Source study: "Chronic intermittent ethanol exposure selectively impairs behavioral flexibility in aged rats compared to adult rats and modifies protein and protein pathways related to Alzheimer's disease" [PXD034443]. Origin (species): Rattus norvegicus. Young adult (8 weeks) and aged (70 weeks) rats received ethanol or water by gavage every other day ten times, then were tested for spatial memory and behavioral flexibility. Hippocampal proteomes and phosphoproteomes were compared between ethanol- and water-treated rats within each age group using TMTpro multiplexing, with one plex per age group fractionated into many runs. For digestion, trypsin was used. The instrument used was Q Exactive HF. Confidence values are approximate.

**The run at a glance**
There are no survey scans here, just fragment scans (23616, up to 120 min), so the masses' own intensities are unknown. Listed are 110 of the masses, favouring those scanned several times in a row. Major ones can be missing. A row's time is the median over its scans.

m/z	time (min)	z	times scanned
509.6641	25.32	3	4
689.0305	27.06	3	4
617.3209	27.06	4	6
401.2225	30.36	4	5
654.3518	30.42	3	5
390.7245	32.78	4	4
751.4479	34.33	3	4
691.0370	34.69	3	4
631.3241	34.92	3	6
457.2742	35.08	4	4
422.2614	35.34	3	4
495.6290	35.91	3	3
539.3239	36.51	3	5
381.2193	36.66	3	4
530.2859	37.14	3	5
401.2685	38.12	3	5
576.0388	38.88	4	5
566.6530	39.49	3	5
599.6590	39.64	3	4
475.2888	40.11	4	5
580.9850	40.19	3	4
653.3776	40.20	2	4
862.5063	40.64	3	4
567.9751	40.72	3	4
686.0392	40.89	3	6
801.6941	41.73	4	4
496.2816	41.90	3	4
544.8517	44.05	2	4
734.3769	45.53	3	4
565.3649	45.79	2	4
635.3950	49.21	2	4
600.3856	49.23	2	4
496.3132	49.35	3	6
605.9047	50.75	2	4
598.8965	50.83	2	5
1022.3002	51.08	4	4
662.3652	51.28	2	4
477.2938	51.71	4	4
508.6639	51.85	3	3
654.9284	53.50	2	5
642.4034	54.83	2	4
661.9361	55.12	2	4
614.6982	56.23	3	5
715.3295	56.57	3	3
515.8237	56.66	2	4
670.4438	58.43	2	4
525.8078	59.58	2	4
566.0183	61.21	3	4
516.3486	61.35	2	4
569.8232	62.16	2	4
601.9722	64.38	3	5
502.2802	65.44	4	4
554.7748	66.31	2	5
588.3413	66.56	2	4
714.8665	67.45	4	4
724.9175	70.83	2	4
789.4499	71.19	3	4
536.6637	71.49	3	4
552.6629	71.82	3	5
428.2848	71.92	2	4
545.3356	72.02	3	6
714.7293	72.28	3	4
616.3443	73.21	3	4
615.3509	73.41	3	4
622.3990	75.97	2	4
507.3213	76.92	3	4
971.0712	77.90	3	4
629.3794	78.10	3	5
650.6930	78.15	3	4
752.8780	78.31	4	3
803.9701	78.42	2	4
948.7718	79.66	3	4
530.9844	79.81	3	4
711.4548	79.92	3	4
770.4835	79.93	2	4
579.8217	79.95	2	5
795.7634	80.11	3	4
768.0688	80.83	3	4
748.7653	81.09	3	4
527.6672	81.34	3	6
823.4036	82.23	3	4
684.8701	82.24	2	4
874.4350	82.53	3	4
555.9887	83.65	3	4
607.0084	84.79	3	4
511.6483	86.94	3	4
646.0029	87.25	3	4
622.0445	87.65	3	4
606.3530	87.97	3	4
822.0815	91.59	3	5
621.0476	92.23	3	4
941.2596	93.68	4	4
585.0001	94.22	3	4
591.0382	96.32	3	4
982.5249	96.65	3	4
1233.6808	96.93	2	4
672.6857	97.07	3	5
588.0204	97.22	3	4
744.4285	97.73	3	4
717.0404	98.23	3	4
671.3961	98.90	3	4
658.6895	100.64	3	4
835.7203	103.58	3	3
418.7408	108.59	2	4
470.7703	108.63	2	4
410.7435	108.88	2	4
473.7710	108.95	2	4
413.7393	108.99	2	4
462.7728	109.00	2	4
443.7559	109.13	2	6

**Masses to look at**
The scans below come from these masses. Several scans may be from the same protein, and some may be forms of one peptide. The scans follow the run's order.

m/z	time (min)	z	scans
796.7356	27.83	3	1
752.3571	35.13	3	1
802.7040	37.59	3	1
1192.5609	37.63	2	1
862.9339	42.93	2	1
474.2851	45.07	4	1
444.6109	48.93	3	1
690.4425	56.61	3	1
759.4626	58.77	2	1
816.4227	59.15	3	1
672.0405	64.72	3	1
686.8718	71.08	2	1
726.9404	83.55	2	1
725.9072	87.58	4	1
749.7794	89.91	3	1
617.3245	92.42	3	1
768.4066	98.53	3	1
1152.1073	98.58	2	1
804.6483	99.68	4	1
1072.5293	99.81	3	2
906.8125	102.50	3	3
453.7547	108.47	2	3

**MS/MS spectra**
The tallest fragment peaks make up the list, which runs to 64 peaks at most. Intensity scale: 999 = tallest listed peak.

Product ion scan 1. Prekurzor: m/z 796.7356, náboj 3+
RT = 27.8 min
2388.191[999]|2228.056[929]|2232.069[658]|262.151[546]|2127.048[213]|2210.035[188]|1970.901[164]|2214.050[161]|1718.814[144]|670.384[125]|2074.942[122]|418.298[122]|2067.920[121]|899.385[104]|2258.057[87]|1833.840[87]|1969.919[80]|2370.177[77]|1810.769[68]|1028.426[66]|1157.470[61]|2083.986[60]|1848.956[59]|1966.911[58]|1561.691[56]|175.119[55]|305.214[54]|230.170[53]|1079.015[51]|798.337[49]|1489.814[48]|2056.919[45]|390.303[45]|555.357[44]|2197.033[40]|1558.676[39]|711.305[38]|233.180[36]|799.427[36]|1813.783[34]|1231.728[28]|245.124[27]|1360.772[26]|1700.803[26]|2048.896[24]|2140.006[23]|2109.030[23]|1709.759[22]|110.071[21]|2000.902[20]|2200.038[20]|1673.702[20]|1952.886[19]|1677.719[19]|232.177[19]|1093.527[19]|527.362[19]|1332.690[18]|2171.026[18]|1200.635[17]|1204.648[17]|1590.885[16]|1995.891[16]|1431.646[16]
Peptide candidates:
1) [+304.2071]-LHDEK[+304.2071]EETSGNYDSR (0.99)
Interpreted peaks: 175.12 y1, 262.15 y2, 711.31 y6, 798.34 y7, 899.39 y8, 1028.43 y9, 1157.47 y10, 1718.81 y12, 1833.84 y13, 1970.90 y14, 418.30 b1, 555.36 b2, 670.38 b3, 799.43 b4, 1231.73 b5, 1360.77 b6, 1489.81 b7, 1848.96 b11, 2127.05 b13, 245.12 y2-NH3, 1700.80 y12-H2O, 1952.89 y14-H2O, 2109.03 b13-H2O, 390.30 a1, 527.36 a2, 2388.19 precursor, 110.07 H immonium, 305.21 cleaved tag

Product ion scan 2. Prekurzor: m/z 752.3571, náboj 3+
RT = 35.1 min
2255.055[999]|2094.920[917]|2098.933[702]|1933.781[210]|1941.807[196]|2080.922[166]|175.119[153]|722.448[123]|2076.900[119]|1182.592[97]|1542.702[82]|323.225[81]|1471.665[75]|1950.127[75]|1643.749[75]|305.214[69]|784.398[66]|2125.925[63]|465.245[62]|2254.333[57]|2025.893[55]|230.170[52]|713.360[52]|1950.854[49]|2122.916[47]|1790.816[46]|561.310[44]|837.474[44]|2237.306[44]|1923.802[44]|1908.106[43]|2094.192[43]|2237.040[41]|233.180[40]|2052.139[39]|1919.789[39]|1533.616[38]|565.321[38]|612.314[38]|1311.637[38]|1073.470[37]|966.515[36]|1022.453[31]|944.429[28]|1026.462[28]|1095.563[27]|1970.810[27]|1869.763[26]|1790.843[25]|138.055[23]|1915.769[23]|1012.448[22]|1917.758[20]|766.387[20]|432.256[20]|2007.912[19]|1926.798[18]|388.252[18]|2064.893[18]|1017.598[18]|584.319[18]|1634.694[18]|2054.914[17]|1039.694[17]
Peptide candidates:
1) [+304.2071]-C[+57.0215]FTAC[+57.0215]ESEEDK[+304.2071]DR (0.99)
Interpreted peaks: 175.12 y1, 722.45 y3, 837.47 y4, 966.52 y5, 1095.56 y6, 1182.59 y7, 1311.64 y8, 1471.67 y9, 1542.70 y10, 1643.75 y11, 1790.82 y12, 465.25 b1, 612.31 b2, 713.36 b3, 784.40 b4, 944.43 b5, 1073.47 b6, 1533.62 b10, 766.39 b4-H2O, 584.32 a2, 2255.06 precursor, 305.21 cleaved tag

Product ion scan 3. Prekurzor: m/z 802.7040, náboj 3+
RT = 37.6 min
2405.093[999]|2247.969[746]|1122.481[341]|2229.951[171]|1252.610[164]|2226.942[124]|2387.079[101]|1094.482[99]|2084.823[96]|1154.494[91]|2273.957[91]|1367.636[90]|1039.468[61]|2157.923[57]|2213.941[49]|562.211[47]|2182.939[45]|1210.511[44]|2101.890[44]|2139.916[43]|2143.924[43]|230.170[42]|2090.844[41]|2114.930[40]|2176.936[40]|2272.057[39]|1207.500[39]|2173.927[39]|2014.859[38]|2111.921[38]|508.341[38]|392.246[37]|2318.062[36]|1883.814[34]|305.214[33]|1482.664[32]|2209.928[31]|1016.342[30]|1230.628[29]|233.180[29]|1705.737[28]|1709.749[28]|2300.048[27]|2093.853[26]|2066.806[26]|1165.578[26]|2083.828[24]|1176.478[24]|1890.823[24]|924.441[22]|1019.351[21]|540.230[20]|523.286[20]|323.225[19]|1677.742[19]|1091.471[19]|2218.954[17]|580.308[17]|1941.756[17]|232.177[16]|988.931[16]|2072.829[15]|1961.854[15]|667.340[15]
Peptide candidates:
1) [+304.2071]-SMGSQEDDSGNK[+304.2071]PSSYS, carrying a sodium ion in place of a proton (+21.982 Da) at an undetermined site (0.40)
Interpreted peaks: 540.23 y5, 1230.63 y9, 1367.64 y10, 1482.66 y11, 1883.81 y15, 2014.86 y16, 392.25 b1, 523.29 b2, 580.31 b3, 667.34 b4, 924.44 b6, 1039.47 b7, 1176.48 b8, 305.21 cleaved tag

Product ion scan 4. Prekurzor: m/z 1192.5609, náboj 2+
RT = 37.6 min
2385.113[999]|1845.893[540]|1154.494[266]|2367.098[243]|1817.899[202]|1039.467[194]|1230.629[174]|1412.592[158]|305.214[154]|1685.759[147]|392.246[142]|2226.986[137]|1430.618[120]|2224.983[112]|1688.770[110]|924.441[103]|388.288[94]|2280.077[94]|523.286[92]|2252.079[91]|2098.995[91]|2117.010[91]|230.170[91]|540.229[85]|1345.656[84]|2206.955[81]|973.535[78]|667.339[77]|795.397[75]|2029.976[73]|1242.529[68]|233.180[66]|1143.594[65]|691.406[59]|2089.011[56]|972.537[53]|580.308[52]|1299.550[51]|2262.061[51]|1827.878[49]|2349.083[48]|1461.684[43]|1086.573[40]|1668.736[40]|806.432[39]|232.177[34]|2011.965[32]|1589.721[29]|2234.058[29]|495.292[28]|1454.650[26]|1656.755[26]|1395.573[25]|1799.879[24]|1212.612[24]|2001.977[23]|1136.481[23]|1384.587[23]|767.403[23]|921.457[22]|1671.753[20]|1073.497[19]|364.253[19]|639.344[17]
Peptide candidates:
1) [+304.2071]-SMGSQEDDSGNK[+304.2071]PSSYS (0.99)
Interpreted peaks: 540.23 y5, 972.54 y6, 1086.57 y7, 1143.59 y8, 1230.63 y9, 1345.66 y10, 1589.72 y12, 392.25 b1, 523.29 b2, 580.31 b3, 667.34 b4, 795.40 b5, 924.44 b6, 1039.47 b7, 1154.49 b8, 1412.59 b11, 1212.61 y9-H2O, 1136.48 b8-H2O, 1395.57 b11-NH3, 1827.88 b12-NH3, 2011.97 b14-NH3, 2099.00 b15-NH3, 2262.06 b16-NH3, 364.25 a1, 495.29 a2, 639.34 a4, 767.40 a5, 1384.59 a11, 691.41 SGNK[+304.2071] internal, 305.21 cleaved tag

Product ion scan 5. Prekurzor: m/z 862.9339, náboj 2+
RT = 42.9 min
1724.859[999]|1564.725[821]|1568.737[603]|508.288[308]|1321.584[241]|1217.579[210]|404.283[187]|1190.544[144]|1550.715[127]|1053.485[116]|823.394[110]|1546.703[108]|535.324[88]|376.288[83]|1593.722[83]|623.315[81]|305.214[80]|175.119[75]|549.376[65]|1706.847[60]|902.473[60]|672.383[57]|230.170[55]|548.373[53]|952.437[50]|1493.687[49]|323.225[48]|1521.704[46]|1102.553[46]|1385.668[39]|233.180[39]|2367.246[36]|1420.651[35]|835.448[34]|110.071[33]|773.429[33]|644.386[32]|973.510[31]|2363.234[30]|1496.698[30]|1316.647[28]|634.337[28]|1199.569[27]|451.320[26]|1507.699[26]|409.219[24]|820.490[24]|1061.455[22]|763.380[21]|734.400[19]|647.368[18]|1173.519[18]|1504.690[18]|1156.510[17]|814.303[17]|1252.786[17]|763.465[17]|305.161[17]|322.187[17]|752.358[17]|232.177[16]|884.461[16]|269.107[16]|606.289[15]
Peptide candidates:
1) [+304.2071]-VMHTEAEDVSFR (0.99)
Interpreted peaks: 175.12 y1, 322.19 y2, 409.22 y3, 508.29 y4, 623.32 y5, 752.36 y6, 823.39 y7, 952.44 y8, 1053.49 y9, 1190.54 y10, 1321.58 y11, 404.28 b1, 535.32 b2, 672.38 b3, 773.43 b4, 902.47 b5, 973.51 b6, 1102.55 b7, 1217.58 b8, 1316.65 b9, 305.16 y2-NH3, 606.29 y5-NH3, 1173.52 y10-NH3, 884.46 b5-H2O, 1199.57 b8-H2O, 1385.67 b10-H2O, 376.29 a1, 644.39 a3, 1724.86 precursor, 110.07 H immonium, 305.21 cleaved tag

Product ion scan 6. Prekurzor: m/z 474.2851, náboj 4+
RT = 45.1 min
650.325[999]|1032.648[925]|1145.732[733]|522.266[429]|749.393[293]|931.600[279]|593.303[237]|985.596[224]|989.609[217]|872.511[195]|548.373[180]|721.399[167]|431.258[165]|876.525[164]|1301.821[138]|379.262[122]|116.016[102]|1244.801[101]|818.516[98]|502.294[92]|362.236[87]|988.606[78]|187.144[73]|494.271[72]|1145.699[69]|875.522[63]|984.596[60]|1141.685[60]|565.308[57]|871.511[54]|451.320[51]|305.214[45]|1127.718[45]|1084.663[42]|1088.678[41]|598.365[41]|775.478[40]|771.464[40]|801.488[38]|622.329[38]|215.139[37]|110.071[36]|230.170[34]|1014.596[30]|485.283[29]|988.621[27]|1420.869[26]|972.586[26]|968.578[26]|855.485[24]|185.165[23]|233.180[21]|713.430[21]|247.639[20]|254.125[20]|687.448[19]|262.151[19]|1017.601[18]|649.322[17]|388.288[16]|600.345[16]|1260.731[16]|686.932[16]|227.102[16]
Peptide candidates:
1) [+304.2071]-GC[+57.0215]AGVITLNRPK[+304.2071] (0.99)
Interpreted peaks: 451.32 y1, 548.37 y2, 818.52 y4, 931.60 y5, 1032.65 y6, 1145.73 y7, 1244.80 y8, 1301.82 y9, 686.93 y10^2, 362.24 b1, 522.27 b2, 593.30 b3, 650.33 b4, 749.39 b5, 687.45 y3-NH3, 801.49 y4-NH3, 1127.72 y7-H2O, 494.27 a2, 565.31 a3, 622.33 a4, 721.40 a5, 187.14 IT-CO internal, 215.14 IT internal, 485.28 TLNR internal, 305.21 cleaved tag

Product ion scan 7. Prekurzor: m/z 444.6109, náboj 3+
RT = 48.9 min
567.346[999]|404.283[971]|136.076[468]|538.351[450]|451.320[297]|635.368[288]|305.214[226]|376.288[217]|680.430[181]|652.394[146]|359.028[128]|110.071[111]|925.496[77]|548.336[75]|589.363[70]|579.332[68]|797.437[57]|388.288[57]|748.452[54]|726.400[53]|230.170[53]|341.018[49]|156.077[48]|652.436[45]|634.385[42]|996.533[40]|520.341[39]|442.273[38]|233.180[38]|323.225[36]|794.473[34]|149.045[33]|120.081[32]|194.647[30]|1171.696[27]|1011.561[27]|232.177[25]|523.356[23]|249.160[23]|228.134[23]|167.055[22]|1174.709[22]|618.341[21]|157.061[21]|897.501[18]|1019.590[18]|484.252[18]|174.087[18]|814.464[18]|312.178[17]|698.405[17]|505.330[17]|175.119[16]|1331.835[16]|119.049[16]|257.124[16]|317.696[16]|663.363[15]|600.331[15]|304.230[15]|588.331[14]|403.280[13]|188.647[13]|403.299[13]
Peptide candidates:
1) [+304.2071]-VYGAVSK[+304.2071] (0.85)
Interpreted peaks: 451.32 y1, 538.35 y2, 404.28 b1, 567.35 b2, 794.47 b5, 520.34 y2-H2O, 748.45 y5-NH3, 376.29 a1, 228.13 GAV internal, 136.08 Y immonium, 305.21 cleaved tag

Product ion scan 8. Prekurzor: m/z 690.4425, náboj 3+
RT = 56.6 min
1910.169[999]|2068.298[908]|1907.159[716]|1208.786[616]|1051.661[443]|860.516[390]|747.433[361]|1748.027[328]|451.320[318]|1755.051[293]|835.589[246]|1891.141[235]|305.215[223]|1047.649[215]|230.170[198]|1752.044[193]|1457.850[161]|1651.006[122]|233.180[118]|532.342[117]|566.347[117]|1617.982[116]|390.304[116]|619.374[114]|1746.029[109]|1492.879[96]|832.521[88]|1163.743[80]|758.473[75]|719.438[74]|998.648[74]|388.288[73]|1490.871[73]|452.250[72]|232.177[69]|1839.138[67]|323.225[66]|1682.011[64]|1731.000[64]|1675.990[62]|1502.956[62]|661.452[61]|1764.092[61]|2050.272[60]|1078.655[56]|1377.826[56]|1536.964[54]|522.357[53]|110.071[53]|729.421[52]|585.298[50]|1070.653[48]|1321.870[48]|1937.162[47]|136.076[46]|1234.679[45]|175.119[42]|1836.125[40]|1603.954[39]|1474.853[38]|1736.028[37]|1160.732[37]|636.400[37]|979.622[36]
Peptide candidates:
1) [+304.2071]-INSQLPLK[+304.2071]DK[+304.2071] selected as M+1 (0.90)
Interpreted peaks: 451.32 y1, 566.35 y2, 998.65 y3, 1208.79 y5, 1321.87 y6, 1536.96 y8, 1651.01 y9, 532.34 b2, 619.37 b3, 747.43 b4, 860.52 b5, 1070.65 b7, 1502.96 b8, 1617.98 b9, 729.42 b4-H2O, 390.30 a1, 719.44 a4, 832.52 a5, 2068.30 precursor, 758.47 PLK[+304.2071]D internal, 305.22 cleaved tag

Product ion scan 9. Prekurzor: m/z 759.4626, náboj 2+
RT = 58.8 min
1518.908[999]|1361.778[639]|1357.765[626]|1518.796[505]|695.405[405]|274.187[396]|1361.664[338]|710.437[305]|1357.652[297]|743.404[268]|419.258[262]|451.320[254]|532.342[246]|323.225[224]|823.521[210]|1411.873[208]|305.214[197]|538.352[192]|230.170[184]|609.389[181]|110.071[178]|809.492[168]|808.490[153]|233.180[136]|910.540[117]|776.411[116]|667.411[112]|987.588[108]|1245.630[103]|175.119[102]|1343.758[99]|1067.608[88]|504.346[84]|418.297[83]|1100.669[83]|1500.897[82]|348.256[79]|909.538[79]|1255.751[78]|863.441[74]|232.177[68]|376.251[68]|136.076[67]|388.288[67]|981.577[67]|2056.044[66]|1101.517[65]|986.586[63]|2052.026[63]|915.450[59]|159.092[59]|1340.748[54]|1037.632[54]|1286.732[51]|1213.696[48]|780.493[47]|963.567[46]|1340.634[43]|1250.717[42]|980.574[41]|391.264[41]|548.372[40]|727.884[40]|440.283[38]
Peptide candidates:
1) [+304.2071]-NLYLTASK[+304.2071] (0.99)
Interpreted peaks: 451.32 y1, 538.35 y2, 609.39 y3, 710.44 y4, 823.52 y5, 986.59 y6, 419.26 b1, 532.34 b2, 695.41 b3, 808.49 b4, 909.54 b5, 980.57 b6, 1067.61 b7, 391.26 a1, 504.35 a2, 667.41 a3, 780.49 a4, 136.08 Y immonium, 305.21 cleaved tag

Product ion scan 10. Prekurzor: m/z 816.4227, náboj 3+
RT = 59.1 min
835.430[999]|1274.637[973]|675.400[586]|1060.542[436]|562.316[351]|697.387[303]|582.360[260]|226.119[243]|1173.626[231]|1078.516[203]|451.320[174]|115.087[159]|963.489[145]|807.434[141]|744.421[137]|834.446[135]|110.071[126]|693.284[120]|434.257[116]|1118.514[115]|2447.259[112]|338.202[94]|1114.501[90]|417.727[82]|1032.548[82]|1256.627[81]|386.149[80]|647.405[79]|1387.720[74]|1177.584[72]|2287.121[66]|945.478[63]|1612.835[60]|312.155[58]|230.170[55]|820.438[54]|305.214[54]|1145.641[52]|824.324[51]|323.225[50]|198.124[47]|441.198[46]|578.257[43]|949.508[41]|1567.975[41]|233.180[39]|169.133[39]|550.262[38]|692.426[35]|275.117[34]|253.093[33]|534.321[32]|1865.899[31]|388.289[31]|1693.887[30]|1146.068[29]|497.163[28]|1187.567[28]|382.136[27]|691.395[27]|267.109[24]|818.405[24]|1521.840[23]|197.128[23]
Peptide candidates:
1) [+304.2071]-EQIC[+57.0215]PQIPVDEHDMK[+304.2071] (0.99)
Interpreted peaks: 451.32 y1, 582.36 y2, 697.39 y3, 834.45 y4, 417.73 y4^2, 963.49 y5, 1078.52 y6, 1177.58 y7, 1274.64 y8, 1387.72 y9, 1612.84 y11, 434.26 b1, 562.32 b2, 675.40 b3, 835.43 b4, 1060.54 b6, 1173.63 b7, 1865.90 b13, 945.48 y5-H2O, 1256.63 y8-H2O, 818.41 b4-NH3, 534.32 a2, 647.41 a3, 807.43 a4, 1032.55 a6, 2447.26 precursor, 169.13 PV-CO internal, 197.13 PV internal, 198.12 PQ-CO internal, 226.12 PQ internal, 253.09 HD internal, 267.11 EH internal, 312.16 PVD internal, 382.14 DEH internal, 386.15 C[+57.0215]PQ internal, 441.20 PVDE internal, 497.16 DEHD internal, 578.26 PVDEH internal, 693.28 PVDEHD internal, 110.07 H immonium, 305.21 cleaved tag

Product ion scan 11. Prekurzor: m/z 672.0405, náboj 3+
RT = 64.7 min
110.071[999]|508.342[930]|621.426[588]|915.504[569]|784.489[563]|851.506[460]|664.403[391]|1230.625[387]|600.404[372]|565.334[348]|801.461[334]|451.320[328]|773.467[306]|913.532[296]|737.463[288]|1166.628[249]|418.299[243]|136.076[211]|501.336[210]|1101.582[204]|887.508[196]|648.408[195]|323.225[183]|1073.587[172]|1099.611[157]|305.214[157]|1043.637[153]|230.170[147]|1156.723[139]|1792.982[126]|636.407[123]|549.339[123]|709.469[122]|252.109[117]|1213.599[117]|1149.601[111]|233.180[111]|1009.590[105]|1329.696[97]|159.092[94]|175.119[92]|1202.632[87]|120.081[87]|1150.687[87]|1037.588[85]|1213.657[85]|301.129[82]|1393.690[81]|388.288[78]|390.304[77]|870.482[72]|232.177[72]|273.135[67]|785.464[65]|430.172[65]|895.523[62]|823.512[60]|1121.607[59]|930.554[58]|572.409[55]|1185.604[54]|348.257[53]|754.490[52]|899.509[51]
Peptide candidates:
1) [+304.2071]-LM[+15.9949]VHNWEYLGK[+304.2071] (0.99)
Interpreted peaks: 451.32 y1, 508.34 y2, 621.43 y3, 784.49 y4, 913.53 y5, 1099.61 y6, 1213.66 y7, 418.30 b1, 565.33 b2, 664.40 b3, 801.46 b4, 915.50 b5, 1101.58 b6, 1230.63 b7, 1393.69 b8, 895.52 y5-H2O, 501.34 b2-CH4SO, 600.40 b3-CH4SO, 737.46 b4-CH4SO, 851.51 b5-CH4SO, 1037.59 b6-CH4SO, 1166.63 b7-CH4SO, 1213.60 b7-NH3, 1329.70 b8-CH4SO, 390.30 a1, 636.41 a3, 773.47 a4, 887.51 a5, 1073.59 a6, 1202.63 a7, 252.11 HN internal, 273.14 NW-CO internal, 301.13 NW internal, 430.17 NWE internal, 110.07 H immonium, 136.08 Y immonium, 159.09 W immonium, 305.21 cleaved tag

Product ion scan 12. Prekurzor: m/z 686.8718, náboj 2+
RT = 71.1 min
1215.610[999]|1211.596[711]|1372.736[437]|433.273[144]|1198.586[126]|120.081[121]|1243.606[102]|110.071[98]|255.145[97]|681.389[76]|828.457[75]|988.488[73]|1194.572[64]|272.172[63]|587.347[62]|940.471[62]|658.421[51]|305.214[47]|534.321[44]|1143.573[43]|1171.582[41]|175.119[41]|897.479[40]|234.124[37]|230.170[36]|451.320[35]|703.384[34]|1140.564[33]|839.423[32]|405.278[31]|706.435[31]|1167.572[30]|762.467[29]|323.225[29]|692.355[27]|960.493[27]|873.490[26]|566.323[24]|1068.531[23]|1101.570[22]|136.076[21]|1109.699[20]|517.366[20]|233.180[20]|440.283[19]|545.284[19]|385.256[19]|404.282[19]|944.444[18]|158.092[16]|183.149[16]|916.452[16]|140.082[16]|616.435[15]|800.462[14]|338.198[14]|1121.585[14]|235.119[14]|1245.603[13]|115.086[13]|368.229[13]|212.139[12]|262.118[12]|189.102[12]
Peptide candidates:
1) [+304.2071]-QTFFC[+57.0215]LPR (0.99)
Interpreted peaks: 175.12 y1, 272.17 y2, 385.26 y3, 545.28 y4, 692.36 y5, 839.42 y6, 940.47 y7, 433.27 b1, 534.32 b2, 681.39 b3, 828.46 b4, 988.49 b5, 1101.57 b6, 158.09 y1-NH3, 255.15 y2-NH3, 368.23 y3-NH3, 405.28 a1, 800.46 a4, 960.49 a5, 1372.74 precursor, 120.08 F immonium, 305.21 cleaved tag

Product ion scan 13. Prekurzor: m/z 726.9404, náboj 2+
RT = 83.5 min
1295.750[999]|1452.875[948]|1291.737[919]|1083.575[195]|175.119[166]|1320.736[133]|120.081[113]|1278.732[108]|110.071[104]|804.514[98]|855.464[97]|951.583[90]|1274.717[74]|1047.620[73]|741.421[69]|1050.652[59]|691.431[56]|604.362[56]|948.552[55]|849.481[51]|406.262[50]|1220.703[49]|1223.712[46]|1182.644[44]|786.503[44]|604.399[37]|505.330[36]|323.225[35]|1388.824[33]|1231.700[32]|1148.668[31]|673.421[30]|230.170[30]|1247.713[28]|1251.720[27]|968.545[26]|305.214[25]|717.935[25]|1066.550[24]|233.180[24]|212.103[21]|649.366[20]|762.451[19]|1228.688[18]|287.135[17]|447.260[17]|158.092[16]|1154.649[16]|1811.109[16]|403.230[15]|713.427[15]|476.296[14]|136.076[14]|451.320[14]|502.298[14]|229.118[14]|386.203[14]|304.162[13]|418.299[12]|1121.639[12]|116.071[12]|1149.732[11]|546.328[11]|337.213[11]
Peptide candidates:
1) [+304.2071]-TVVSLFVVER (0.99)
Interpreted peaks: 175.12 y1, 304.16 y2, 403.23 y3, 502.30 y4, 649.37 y5, 762.45 y6, 849.48 y7, 948.55 y8, 1047.62 y9, 406.26 b1, 505.33 b2, 604.40 b3, 691.43 b4, 804.51 b5, 951.58 b6, 1050.65 b7, 158.09 y1-NH3, 287.14 y2-NH3, 386.20 y3-NH3, 673.42 b4-H2O, 786.50 b5-H2O, 717.94 precursor-H2O^2, 1452.88 precursor, 447.26 VSLF internal, 120.08 F immonium, 305.21 cleaved tag

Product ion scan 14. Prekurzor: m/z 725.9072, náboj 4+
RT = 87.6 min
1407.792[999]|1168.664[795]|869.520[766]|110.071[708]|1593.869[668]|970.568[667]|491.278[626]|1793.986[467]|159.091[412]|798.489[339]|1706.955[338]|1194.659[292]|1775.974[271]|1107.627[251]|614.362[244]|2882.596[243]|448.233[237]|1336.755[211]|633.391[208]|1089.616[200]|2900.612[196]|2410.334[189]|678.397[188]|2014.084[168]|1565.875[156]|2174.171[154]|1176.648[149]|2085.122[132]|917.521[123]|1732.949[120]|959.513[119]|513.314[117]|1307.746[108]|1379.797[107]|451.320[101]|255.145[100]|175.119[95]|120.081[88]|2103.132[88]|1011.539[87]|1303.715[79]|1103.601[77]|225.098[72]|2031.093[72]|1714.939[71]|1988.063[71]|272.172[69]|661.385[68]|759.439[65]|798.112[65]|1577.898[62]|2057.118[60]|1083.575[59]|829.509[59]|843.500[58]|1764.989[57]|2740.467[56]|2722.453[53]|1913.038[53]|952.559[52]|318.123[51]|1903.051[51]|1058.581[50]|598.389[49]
Peptide candidates:
1) [+304.2071]-ADPVRPIDPAAWLSHTAALTGALPR (0.99)
Interpreted peaks: 175.12 y1, 272.17 y2, 513.31 y5, 614.36 y6, 798.49 y8, 869.52 y9, 970.57 y10, 1107.63 y11, 1194.66 y12, 1307.75 y13, 1732.95 y17, 2410.33 y23, 491.28 b2, 843.50 b5, 1168.66 b8, 1336.76 b10, 1407.79 b11, 1593.87 b12, 1706.96 b13, 1793.99 b14, 2103.13 b17, 2174.17 b18, 255.15 y2-NH3, 952.56 y10-H2O, 1089.62 y11-H2O, 1176.65 y12-H2O, 1714.94 y17-H2O, 1775.97 b14-H2O, 1913.04 b15-H2O, 2014.08 b16-H2O, 2085.12 b17-H2O, 1379.80 a11, 1565.88 a12, 2900.61 precursor, 225.10 SH internal, 678.40 PVRPID internal, 110.07 H immonium, 159.09 W immonium

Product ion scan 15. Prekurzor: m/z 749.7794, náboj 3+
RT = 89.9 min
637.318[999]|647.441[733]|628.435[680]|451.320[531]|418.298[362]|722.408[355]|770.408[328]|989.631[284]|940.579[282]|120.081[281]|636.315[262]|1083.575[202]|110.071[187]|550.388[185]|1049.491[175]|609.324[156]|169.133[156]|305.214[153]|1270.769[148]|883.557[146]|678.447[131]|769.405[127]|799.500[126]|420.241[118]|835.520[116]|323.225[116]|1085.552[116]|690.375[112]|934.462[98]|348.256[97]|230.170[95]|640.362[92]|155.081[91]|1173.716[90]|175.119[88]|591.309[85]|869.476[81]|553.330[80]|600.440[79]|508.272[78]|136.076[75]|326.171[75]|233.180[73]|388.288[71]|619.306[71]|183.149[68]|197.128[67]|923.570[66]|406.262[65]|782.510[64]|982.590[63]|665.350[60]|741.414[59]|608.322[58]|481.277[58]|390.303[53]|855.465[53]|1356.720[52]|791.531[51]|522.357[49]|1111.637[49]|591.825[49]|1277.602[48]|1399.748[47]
Peptide candidates:
1) [+304.2071]-LPLPGTGPVEFSTPVK[+304.2071] (0.99)
Interpreted peaks: 451.32 y1, 550.39 y2, 647.44 y3, 835.52 y5, 982.59 y6, 1111.64 y7, 418.30 b1, 628.44 b3, 782.51 b5, 883.56 b6, 940.58 b7, 390.30 a1, 600.44 a3, 326.17 PVE internal, 120.08 F immonium, 305.21 cleaved tag

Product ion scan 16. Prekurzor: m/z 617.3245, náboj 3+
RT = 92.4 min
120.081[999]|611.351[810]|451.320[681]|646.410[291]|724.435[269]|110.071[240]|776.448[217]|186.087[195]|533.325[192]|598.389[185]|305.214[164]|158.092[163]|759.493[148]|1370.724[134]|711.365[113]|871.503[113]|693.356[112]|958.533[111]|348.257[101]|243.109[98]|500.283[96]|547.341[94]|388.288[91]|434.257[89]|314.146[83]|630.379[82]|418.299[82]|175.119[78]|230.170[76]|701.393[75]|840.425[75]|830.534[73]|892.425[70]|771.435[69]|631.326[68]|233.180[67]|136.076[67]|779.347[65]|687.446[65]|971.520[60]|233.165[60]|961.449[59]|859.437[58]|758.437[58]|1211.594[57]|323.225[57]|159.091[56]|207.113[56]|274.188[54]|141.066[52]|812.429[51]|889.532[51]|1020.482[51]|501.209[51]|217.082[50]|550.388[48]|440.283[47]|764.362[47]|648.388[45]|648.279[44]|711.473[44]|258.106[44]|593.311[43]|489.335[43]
Peptide candidates:
1) NAGAFGFNISFLC[+57.0215]K[+304.2071] (0.99)
Interpreted peaks: 451.32 y1, 611.35 y2, 724.44 y3, 871.50 y4, 958.53 y5, 186.09 b2, 243.11 b3, 314.15 b4, 779.35 b8, 892.43 b9, 501.21 b6-NH3, 648.28 b7-NH3, 961.45 b10-H2O, 158.09 a2, 120.08 F immonium, 305.21 cleaved tag

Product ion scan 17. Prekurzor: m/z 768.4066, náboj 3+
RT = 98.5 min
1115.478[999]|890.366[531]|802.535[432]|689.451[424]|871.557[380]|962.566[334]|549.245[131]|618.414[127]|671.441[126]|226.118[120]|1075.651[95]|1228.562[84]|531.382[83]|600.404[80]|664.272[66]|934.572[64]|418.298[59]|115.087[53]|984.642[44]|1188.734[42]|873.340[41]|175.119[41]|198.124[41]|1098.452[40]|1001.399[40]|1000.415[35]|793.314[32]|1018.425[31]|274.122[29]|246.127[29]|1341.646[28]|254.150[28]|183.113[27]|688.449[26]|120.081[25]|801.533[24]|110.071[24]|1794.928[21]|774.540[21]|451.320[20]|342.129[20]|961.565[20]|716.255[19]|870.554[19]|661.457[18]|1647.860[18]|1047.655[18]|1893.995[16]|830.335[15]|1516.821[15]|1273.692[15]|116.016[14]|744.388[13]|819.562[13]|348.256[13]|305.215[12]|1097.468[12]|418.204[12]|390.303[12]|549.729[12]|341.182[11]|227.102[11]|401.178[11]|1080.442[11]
Peptide candidates:
1) [+304.2071]-LLSALC[+57.0215]ILPQPEDMNER (0.99)
Interpreted peaks: 175.12 y1, 418.20 y3, 549.25 y4, 664.27 y5, 793.31 y6, 890.37 y7, 1018.43 y8, 1115.48 y9, 1228.56 y10, 1341.65 y11, 418.30 b1, 531.38 b2, 618.41 b3, 689.45 b4, 802.54 b5, 962.57 b6, 1075.65 b7, 1188.73 b8, 401.18 y3-NH3, 873.34 y7-NH3, 1000.42 y8-H2O, 1001.40 y8-NH3, 1097.47 y9-H2O, 1098.45 y9-NH3, 549.73 y9-NH3^2, 600.40 b3-H2O, 671.44 b4-H2O, 390.30 a1, 661.46 a4, 774.54 a5, 934.57 a6, 1047.66 a7, 198.12 PQ-CO internal, 226.12 PQ internal, 227.10 PE internal, 246.13 LC[+57.0215]-CO internal, 274.12 LC[+57.0215] internal, 342.13 PED internal, 716.26 PEDMNE internal, 305.22 cleaved tag

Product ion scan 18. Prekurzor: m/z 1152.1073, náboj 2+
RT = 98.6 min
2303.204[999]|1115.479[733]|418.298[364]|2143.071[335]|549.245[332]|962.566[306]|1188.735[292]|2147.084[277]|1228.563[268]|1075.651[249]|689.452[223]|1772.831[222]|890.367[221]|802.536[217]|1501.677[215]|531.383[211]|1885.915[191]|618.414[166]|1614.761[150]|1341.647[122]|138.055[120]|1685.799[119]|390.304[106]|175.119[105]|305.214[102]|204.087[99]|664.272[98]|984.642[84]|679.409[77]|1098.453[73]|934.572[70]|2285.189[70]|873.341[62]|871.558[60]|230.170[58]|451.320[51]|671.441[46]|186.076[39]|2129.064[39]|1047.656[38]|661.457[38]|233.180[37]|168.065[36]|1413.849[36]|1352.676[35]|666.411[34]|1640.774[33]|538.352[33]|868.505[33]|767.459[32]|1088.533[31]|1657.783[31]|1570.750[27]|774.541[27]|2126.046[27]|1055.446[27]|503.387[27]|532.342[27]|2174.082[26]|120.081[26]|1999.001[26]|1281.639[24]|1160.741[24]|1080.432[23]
Same neutral mass as scan 17, at another charge and at about the same time. Recurring here: that scan's b8, y1, y4, y5, y7, y9, y10 and y11.
Peptide candidates:
1) [+304.2071]-LLSALC[+57.0215]ILPQPEDMNER (0.99)
Interpreted peaks: 175.12 y1, 549.25 y4, 664.27 y5, 890.37 y7, 1115.48 y9, 1228.56 y10, 1341.65 y11, 1501.68 y12, 1614.76 y13, 1685.80 y14, 1772.83 y15, 1885.92 y16, 418.30 b1, 531.38 b2, 618.41 b3, 689.45 b4, 802.54 b5, 962.57 b6, 1075.65 b7, 1188.74 b8, 1413.85 b10, 873.34 y7-NH3, 1098.45 y9-NH3, 671.44 b4-H2O, 390.30 a1, 503.39 a2, 661.46 a4, 774.54 a5, 934.57 a6, 1047.66 a7, 1160.74 a8, 2303.20 precursor, 305.21 cleaved tag

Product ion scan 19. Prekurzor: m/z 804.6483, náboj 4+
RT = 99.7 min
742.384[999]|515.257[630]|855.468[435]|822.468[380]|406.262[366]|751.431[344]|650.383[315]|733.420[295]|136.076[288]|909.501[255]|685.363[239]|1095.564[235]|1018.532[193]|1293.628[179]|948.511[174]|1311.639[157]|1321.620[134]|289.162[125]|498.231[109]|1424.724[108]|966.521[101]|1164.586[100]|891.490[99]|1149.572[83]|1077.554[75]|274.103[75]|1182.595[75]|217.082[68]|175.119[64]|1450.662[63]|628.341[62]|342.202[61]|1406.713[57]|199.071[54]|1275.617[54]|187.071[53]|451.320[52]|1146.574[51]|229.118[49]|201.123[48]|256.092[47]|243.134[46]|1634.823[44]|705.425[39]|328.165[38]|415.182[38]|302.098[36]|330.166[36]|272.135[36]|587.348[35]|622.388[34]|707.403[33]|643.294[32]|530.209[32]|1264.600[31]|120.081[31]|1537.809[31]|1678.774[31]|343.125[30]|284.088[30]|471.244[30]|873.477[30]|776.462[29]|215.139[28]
Peptide candidates:
1) [+304.2071]-TPFTASGESEILDLEGDMYLGGLPENR (0.99)
Interpreted peaks: 175.12 y1, 289.16 y2, 515.26 y4, 628.34 y5, 685.36 y6, 742.38 y7, 855.47 y8, 1018.53 y9, 1149.57 y10, 1264.60 y11, 1321.62 y12, 1450.66 y13, 1678.77 y15, 406.26 b1, 650.38 b3, 751.43 b4, 822.47 b5, 909.50 b6, 966.52 b7, 1095.56 b8, 1182.60 b9, 1311.64 b10, 1424.72 b11, 1537.81 b12, 272.14 y2-NH3, 498.23 y4-NH3, 733.42 b4-H2O, 891.49 b6-H2O, 948.51 b7-H2O, 1077.55 b8-H2O, 1164.59 b9-H2O, 1293.63 b10-H2O, 1406.71 b11-H2O, 1634.82 b13-H2O, 622.39 a3, 187.07 GE internal, 199.07 ES-H2O internal, 201.12 LD-CO internal, 215.14 EI-CO internal, 217.08 ES internal, 229.12 LD internal, 243.13 EI internal, 256.09 SGE-H2O internal, 274.10 SGE internal, 284.09 EGD-H2O internal, 302.10 EGD internal, 330.17 SEI internal, 342.20 ILD internal, 415.18 DLEG internal, 471.24 EILD internal, 120.08 F immonium, 136.08 Y immonium

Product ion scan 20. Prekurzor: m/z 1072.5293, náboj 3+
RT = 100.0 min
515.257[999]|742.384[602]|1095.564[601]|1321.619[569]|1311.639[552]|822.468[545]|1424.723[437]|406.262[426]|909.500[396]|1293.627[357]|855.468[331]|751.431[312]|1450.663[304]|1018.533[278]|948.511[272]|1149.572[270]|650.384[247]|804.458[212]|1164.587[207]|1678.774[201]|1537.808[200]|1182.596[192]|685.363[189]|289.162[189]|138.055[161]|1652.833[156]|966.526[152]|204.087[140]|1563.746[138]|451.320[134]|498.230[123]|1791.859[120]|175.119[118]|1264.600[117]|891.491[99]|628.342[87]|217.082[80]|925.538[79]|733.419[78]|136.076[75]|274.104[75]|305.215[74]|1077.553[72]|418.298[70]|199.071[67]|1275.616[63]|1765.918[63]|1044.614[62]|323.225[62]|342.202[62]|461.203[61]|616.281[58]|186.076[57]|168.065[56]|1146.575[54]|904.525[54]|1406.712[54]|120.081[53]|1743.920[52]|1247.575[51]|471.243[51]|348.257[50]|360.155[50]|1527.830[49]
Same neutral mass as scan 19, in a different charge state and at about the same time. Shared peaks include scan 19's y7, y8, y9, y10, y11, y12, y13 and y15.
Peptide candidates:
1) [+304.2071]-TPFTASGESEILDLEGDMYLGGLPENR (0.99)
Interpreted peaks: 175.12 y1, 289.16 y2, 515.26 y4, 628.34 y5, 685.36 y6, 742.38 y7, 855.47 y8, 1018.53 y9, 1149.57 y10, 1264.60 y11, 1321.62 y12, 1450.66 y13, 1563.75 y14, 1678.77 y15, 1791.86 y16, 406.26 b1, 650.38 b3, 751.43 b4, 822.47 b5, 909.50 b6, 966.53 b7, 1095.56 b8, 1182.60 b9, 1311.64 b10, 1424.72 b11, 1537.81 b12, 1652.83 b13, 1765.92 b14, 498.23 y4-NH3, 1247.58 y11-NH3, 733.42 b4-H2O, 804.46 b5-H2O, 891.49 b6-H2O, 948.51 b7-H2O, 1077.55 b8-H2O, 1164.59 b9-H2O, 1293.63 b10-H2O, 1406.71 b11-H2O, 199.07 ES-H2O internal, 217.08 ES internal, 274.10 SGE internal, 342.20 ILD internal, 471.24 EILD internal, 120.08 F immonium, 136.08 Y immonium, 305.22 cleaved tag

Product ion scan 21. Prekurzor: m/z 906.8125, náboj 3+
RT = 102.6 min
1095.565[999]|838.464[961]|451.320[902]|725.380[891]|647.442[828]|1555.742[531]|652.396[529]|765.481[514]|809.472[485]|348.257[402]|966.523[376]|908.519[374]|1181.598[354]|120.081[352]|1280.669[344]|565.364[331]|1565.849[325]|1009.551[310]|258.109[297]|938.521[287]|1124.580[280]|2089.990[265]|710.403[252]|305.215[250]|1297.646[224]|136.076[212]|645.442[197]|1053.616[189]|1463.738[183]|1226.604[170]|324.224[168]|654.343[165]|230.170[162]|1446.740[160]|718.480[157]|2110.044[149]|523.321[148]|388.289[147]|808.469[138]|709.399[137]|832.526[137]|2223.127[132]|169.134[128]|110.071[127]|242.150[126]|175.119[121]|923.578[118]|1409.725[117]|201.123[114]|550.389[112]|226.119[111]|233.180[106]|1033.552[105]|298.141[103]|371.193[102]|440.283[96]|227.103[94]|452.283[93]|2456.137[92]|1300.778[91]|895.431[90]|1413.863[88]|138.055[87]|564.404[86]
Peptide candidates:
1) [+304.2071]-FAWVEADGVNC[+57.0215]IMGVLSNK[+304.2071] (0.90)
Interpreted peaks: 451.32 y1, 565.36 y2, 652.40 y3, 765.48 y4, 452.28 b1, 523.32 b2, 709.40 b3, 808.47 b4, 120.08 F immonium, 305.22 cleaved tag

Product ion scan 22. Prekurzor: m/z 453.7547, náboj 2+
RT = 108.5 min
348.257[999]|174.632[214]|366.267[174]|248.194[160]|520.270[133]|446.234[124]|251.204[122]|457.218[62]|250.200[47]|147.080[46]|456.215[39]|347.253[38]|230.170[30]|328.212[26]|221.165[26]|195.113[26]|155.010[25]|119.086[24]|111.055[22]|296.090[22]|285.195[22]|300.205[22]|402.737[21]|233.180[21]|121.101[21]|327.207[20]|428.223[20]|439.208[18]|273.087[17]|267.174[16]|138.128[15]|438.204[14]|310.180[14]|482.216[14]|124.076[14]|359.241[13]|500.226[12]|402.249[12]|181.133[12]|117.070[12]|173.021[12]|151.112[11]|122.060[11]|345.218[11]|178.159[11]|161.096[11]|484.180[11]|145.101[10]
Peptide candidates: unidentified

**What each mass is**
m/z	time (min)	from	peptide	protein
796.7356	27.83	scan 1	[+304.2071]-LHDEK[+304.2071]EETSGNYDSR	Diaph1
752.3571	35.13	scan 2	[+304.2071]-C[+57.0215]FTAC[+57.0215]ESEEDK[+304.2071]DR	Leng8
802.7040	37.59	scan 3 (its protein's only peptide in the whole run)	[+304.2071]-SMGSQEDDSGNK[+304.2071]PSSYS with a sodium ion in place of a proton (+21.982 Da); the site is not settled (only a guess)	Cops3, if the peptide is right (rests on one peptide)
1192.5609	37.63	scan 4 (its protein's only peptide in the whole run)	[+304.2071]-SMGSQEDDSGNK[+304.2071]PSSYS	Cops3 (rests on one peptide)
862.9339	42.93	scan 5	[+304.2071]-VMHTEAEDVSFR	Nrxn3
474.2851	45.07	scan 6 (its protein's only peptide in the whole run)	[+304.2071]-GC[+57.0215]AGVITLNRPK[+304.2071]	Hibch (rests on one peptide)
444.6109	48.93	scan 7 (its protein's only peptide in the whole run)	[+304.2071]-VYGAVSK[+304.2071]	RAR-related orphan receptor alpha (Predicted) (A6KEW9) (rests on one peptide)
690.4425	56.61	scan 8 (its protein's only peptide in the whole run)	[+304.2071]-INSQLPLK[+304.2071]DK[+304.2071] selected as M+1	Dcakd (rests on one peptide)
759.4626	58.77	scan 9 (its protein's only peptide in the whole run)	[+304.2071]-NLYLTASK[+304.2071]	Rab34 (rests on one peptide)
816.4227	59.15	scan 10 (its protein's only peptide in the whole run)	[+304.2071]-EQIC[+57.0215]PQIPVDEHDMK[+304.2071]	Mthfs (rests on one peptide)
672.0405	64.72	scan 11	[+304.2071]-LM[+15.9949]VHNWEYLGK[+304.2071]	Atp6v1h
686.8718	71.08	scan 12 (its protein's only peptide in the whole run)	[+304.2071]-QTFFC[+57.0215]LPR	Dusp15 (rests on one peptide)
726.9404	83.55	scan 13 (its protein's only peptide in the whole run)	[+304.2071]-TVVSLFVVER	Slc2a1 (rests on one peptide)
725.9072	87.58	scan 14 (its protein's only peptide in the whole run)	[+304.2071]-ADPVRPIDPAAWLSHTAALTGALPR	Dvl1 (rests on one peptide)
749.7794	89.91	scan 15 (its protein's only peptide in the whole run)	[+304.2071]-LPLPGTGPVEFSTPVK[+304.2071]	Scap (rests on one peptide)
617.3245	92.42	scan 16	NAGAFGFNISFLC[+57.0215]K[+304.2071]	Diaph1
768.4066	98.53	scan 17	[+304.2071]-LLSALC[+57.0215]ILPQPEDMNER	Diaph1
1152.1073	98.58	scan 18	[+304.2071]-LLSALC[+57.0215]ILPQPEDMNER	Diaph1
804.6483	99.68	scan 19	[+304.2071]-TPFTASGESEILDLEGDMYLGGLPENR	Nrxn3 (or a close relative)
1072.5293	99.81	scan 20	[+304.2071]-TPFTASGESEILDLEGDMYLGGLPENR	Nrxn3 (or a close relative)
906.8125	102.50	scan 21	[+304.2071]-FAWVEADGVNC[+57.0215]IMGVLSNK[+304.2071]	Atp6v1h
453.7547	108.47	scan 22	unknown	-

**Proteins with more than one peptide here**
- Scans 1, 16, 17 and 18: 3 peptides of Protein diaphanous homolog 1 (Diaph1, F1M775). These scans cover residues 198-212, 262-278 and 986-999 of its 1265 residues.
- Scans 5, 19 and 20: 2 peptides of Neurexin-3 (Nrxn3, Q07310). These scans cover residues 567-593 and 705-716 of its 1578 residues. 1 of the peptides could also come from a close relative.
- Scans 11 and 21: 2 peptides of V-type proton ATPase subunit H (Atp6v1h, A0A0G2K9J2). These scans cover residues 216-234 and 459-469 of its 483 residues.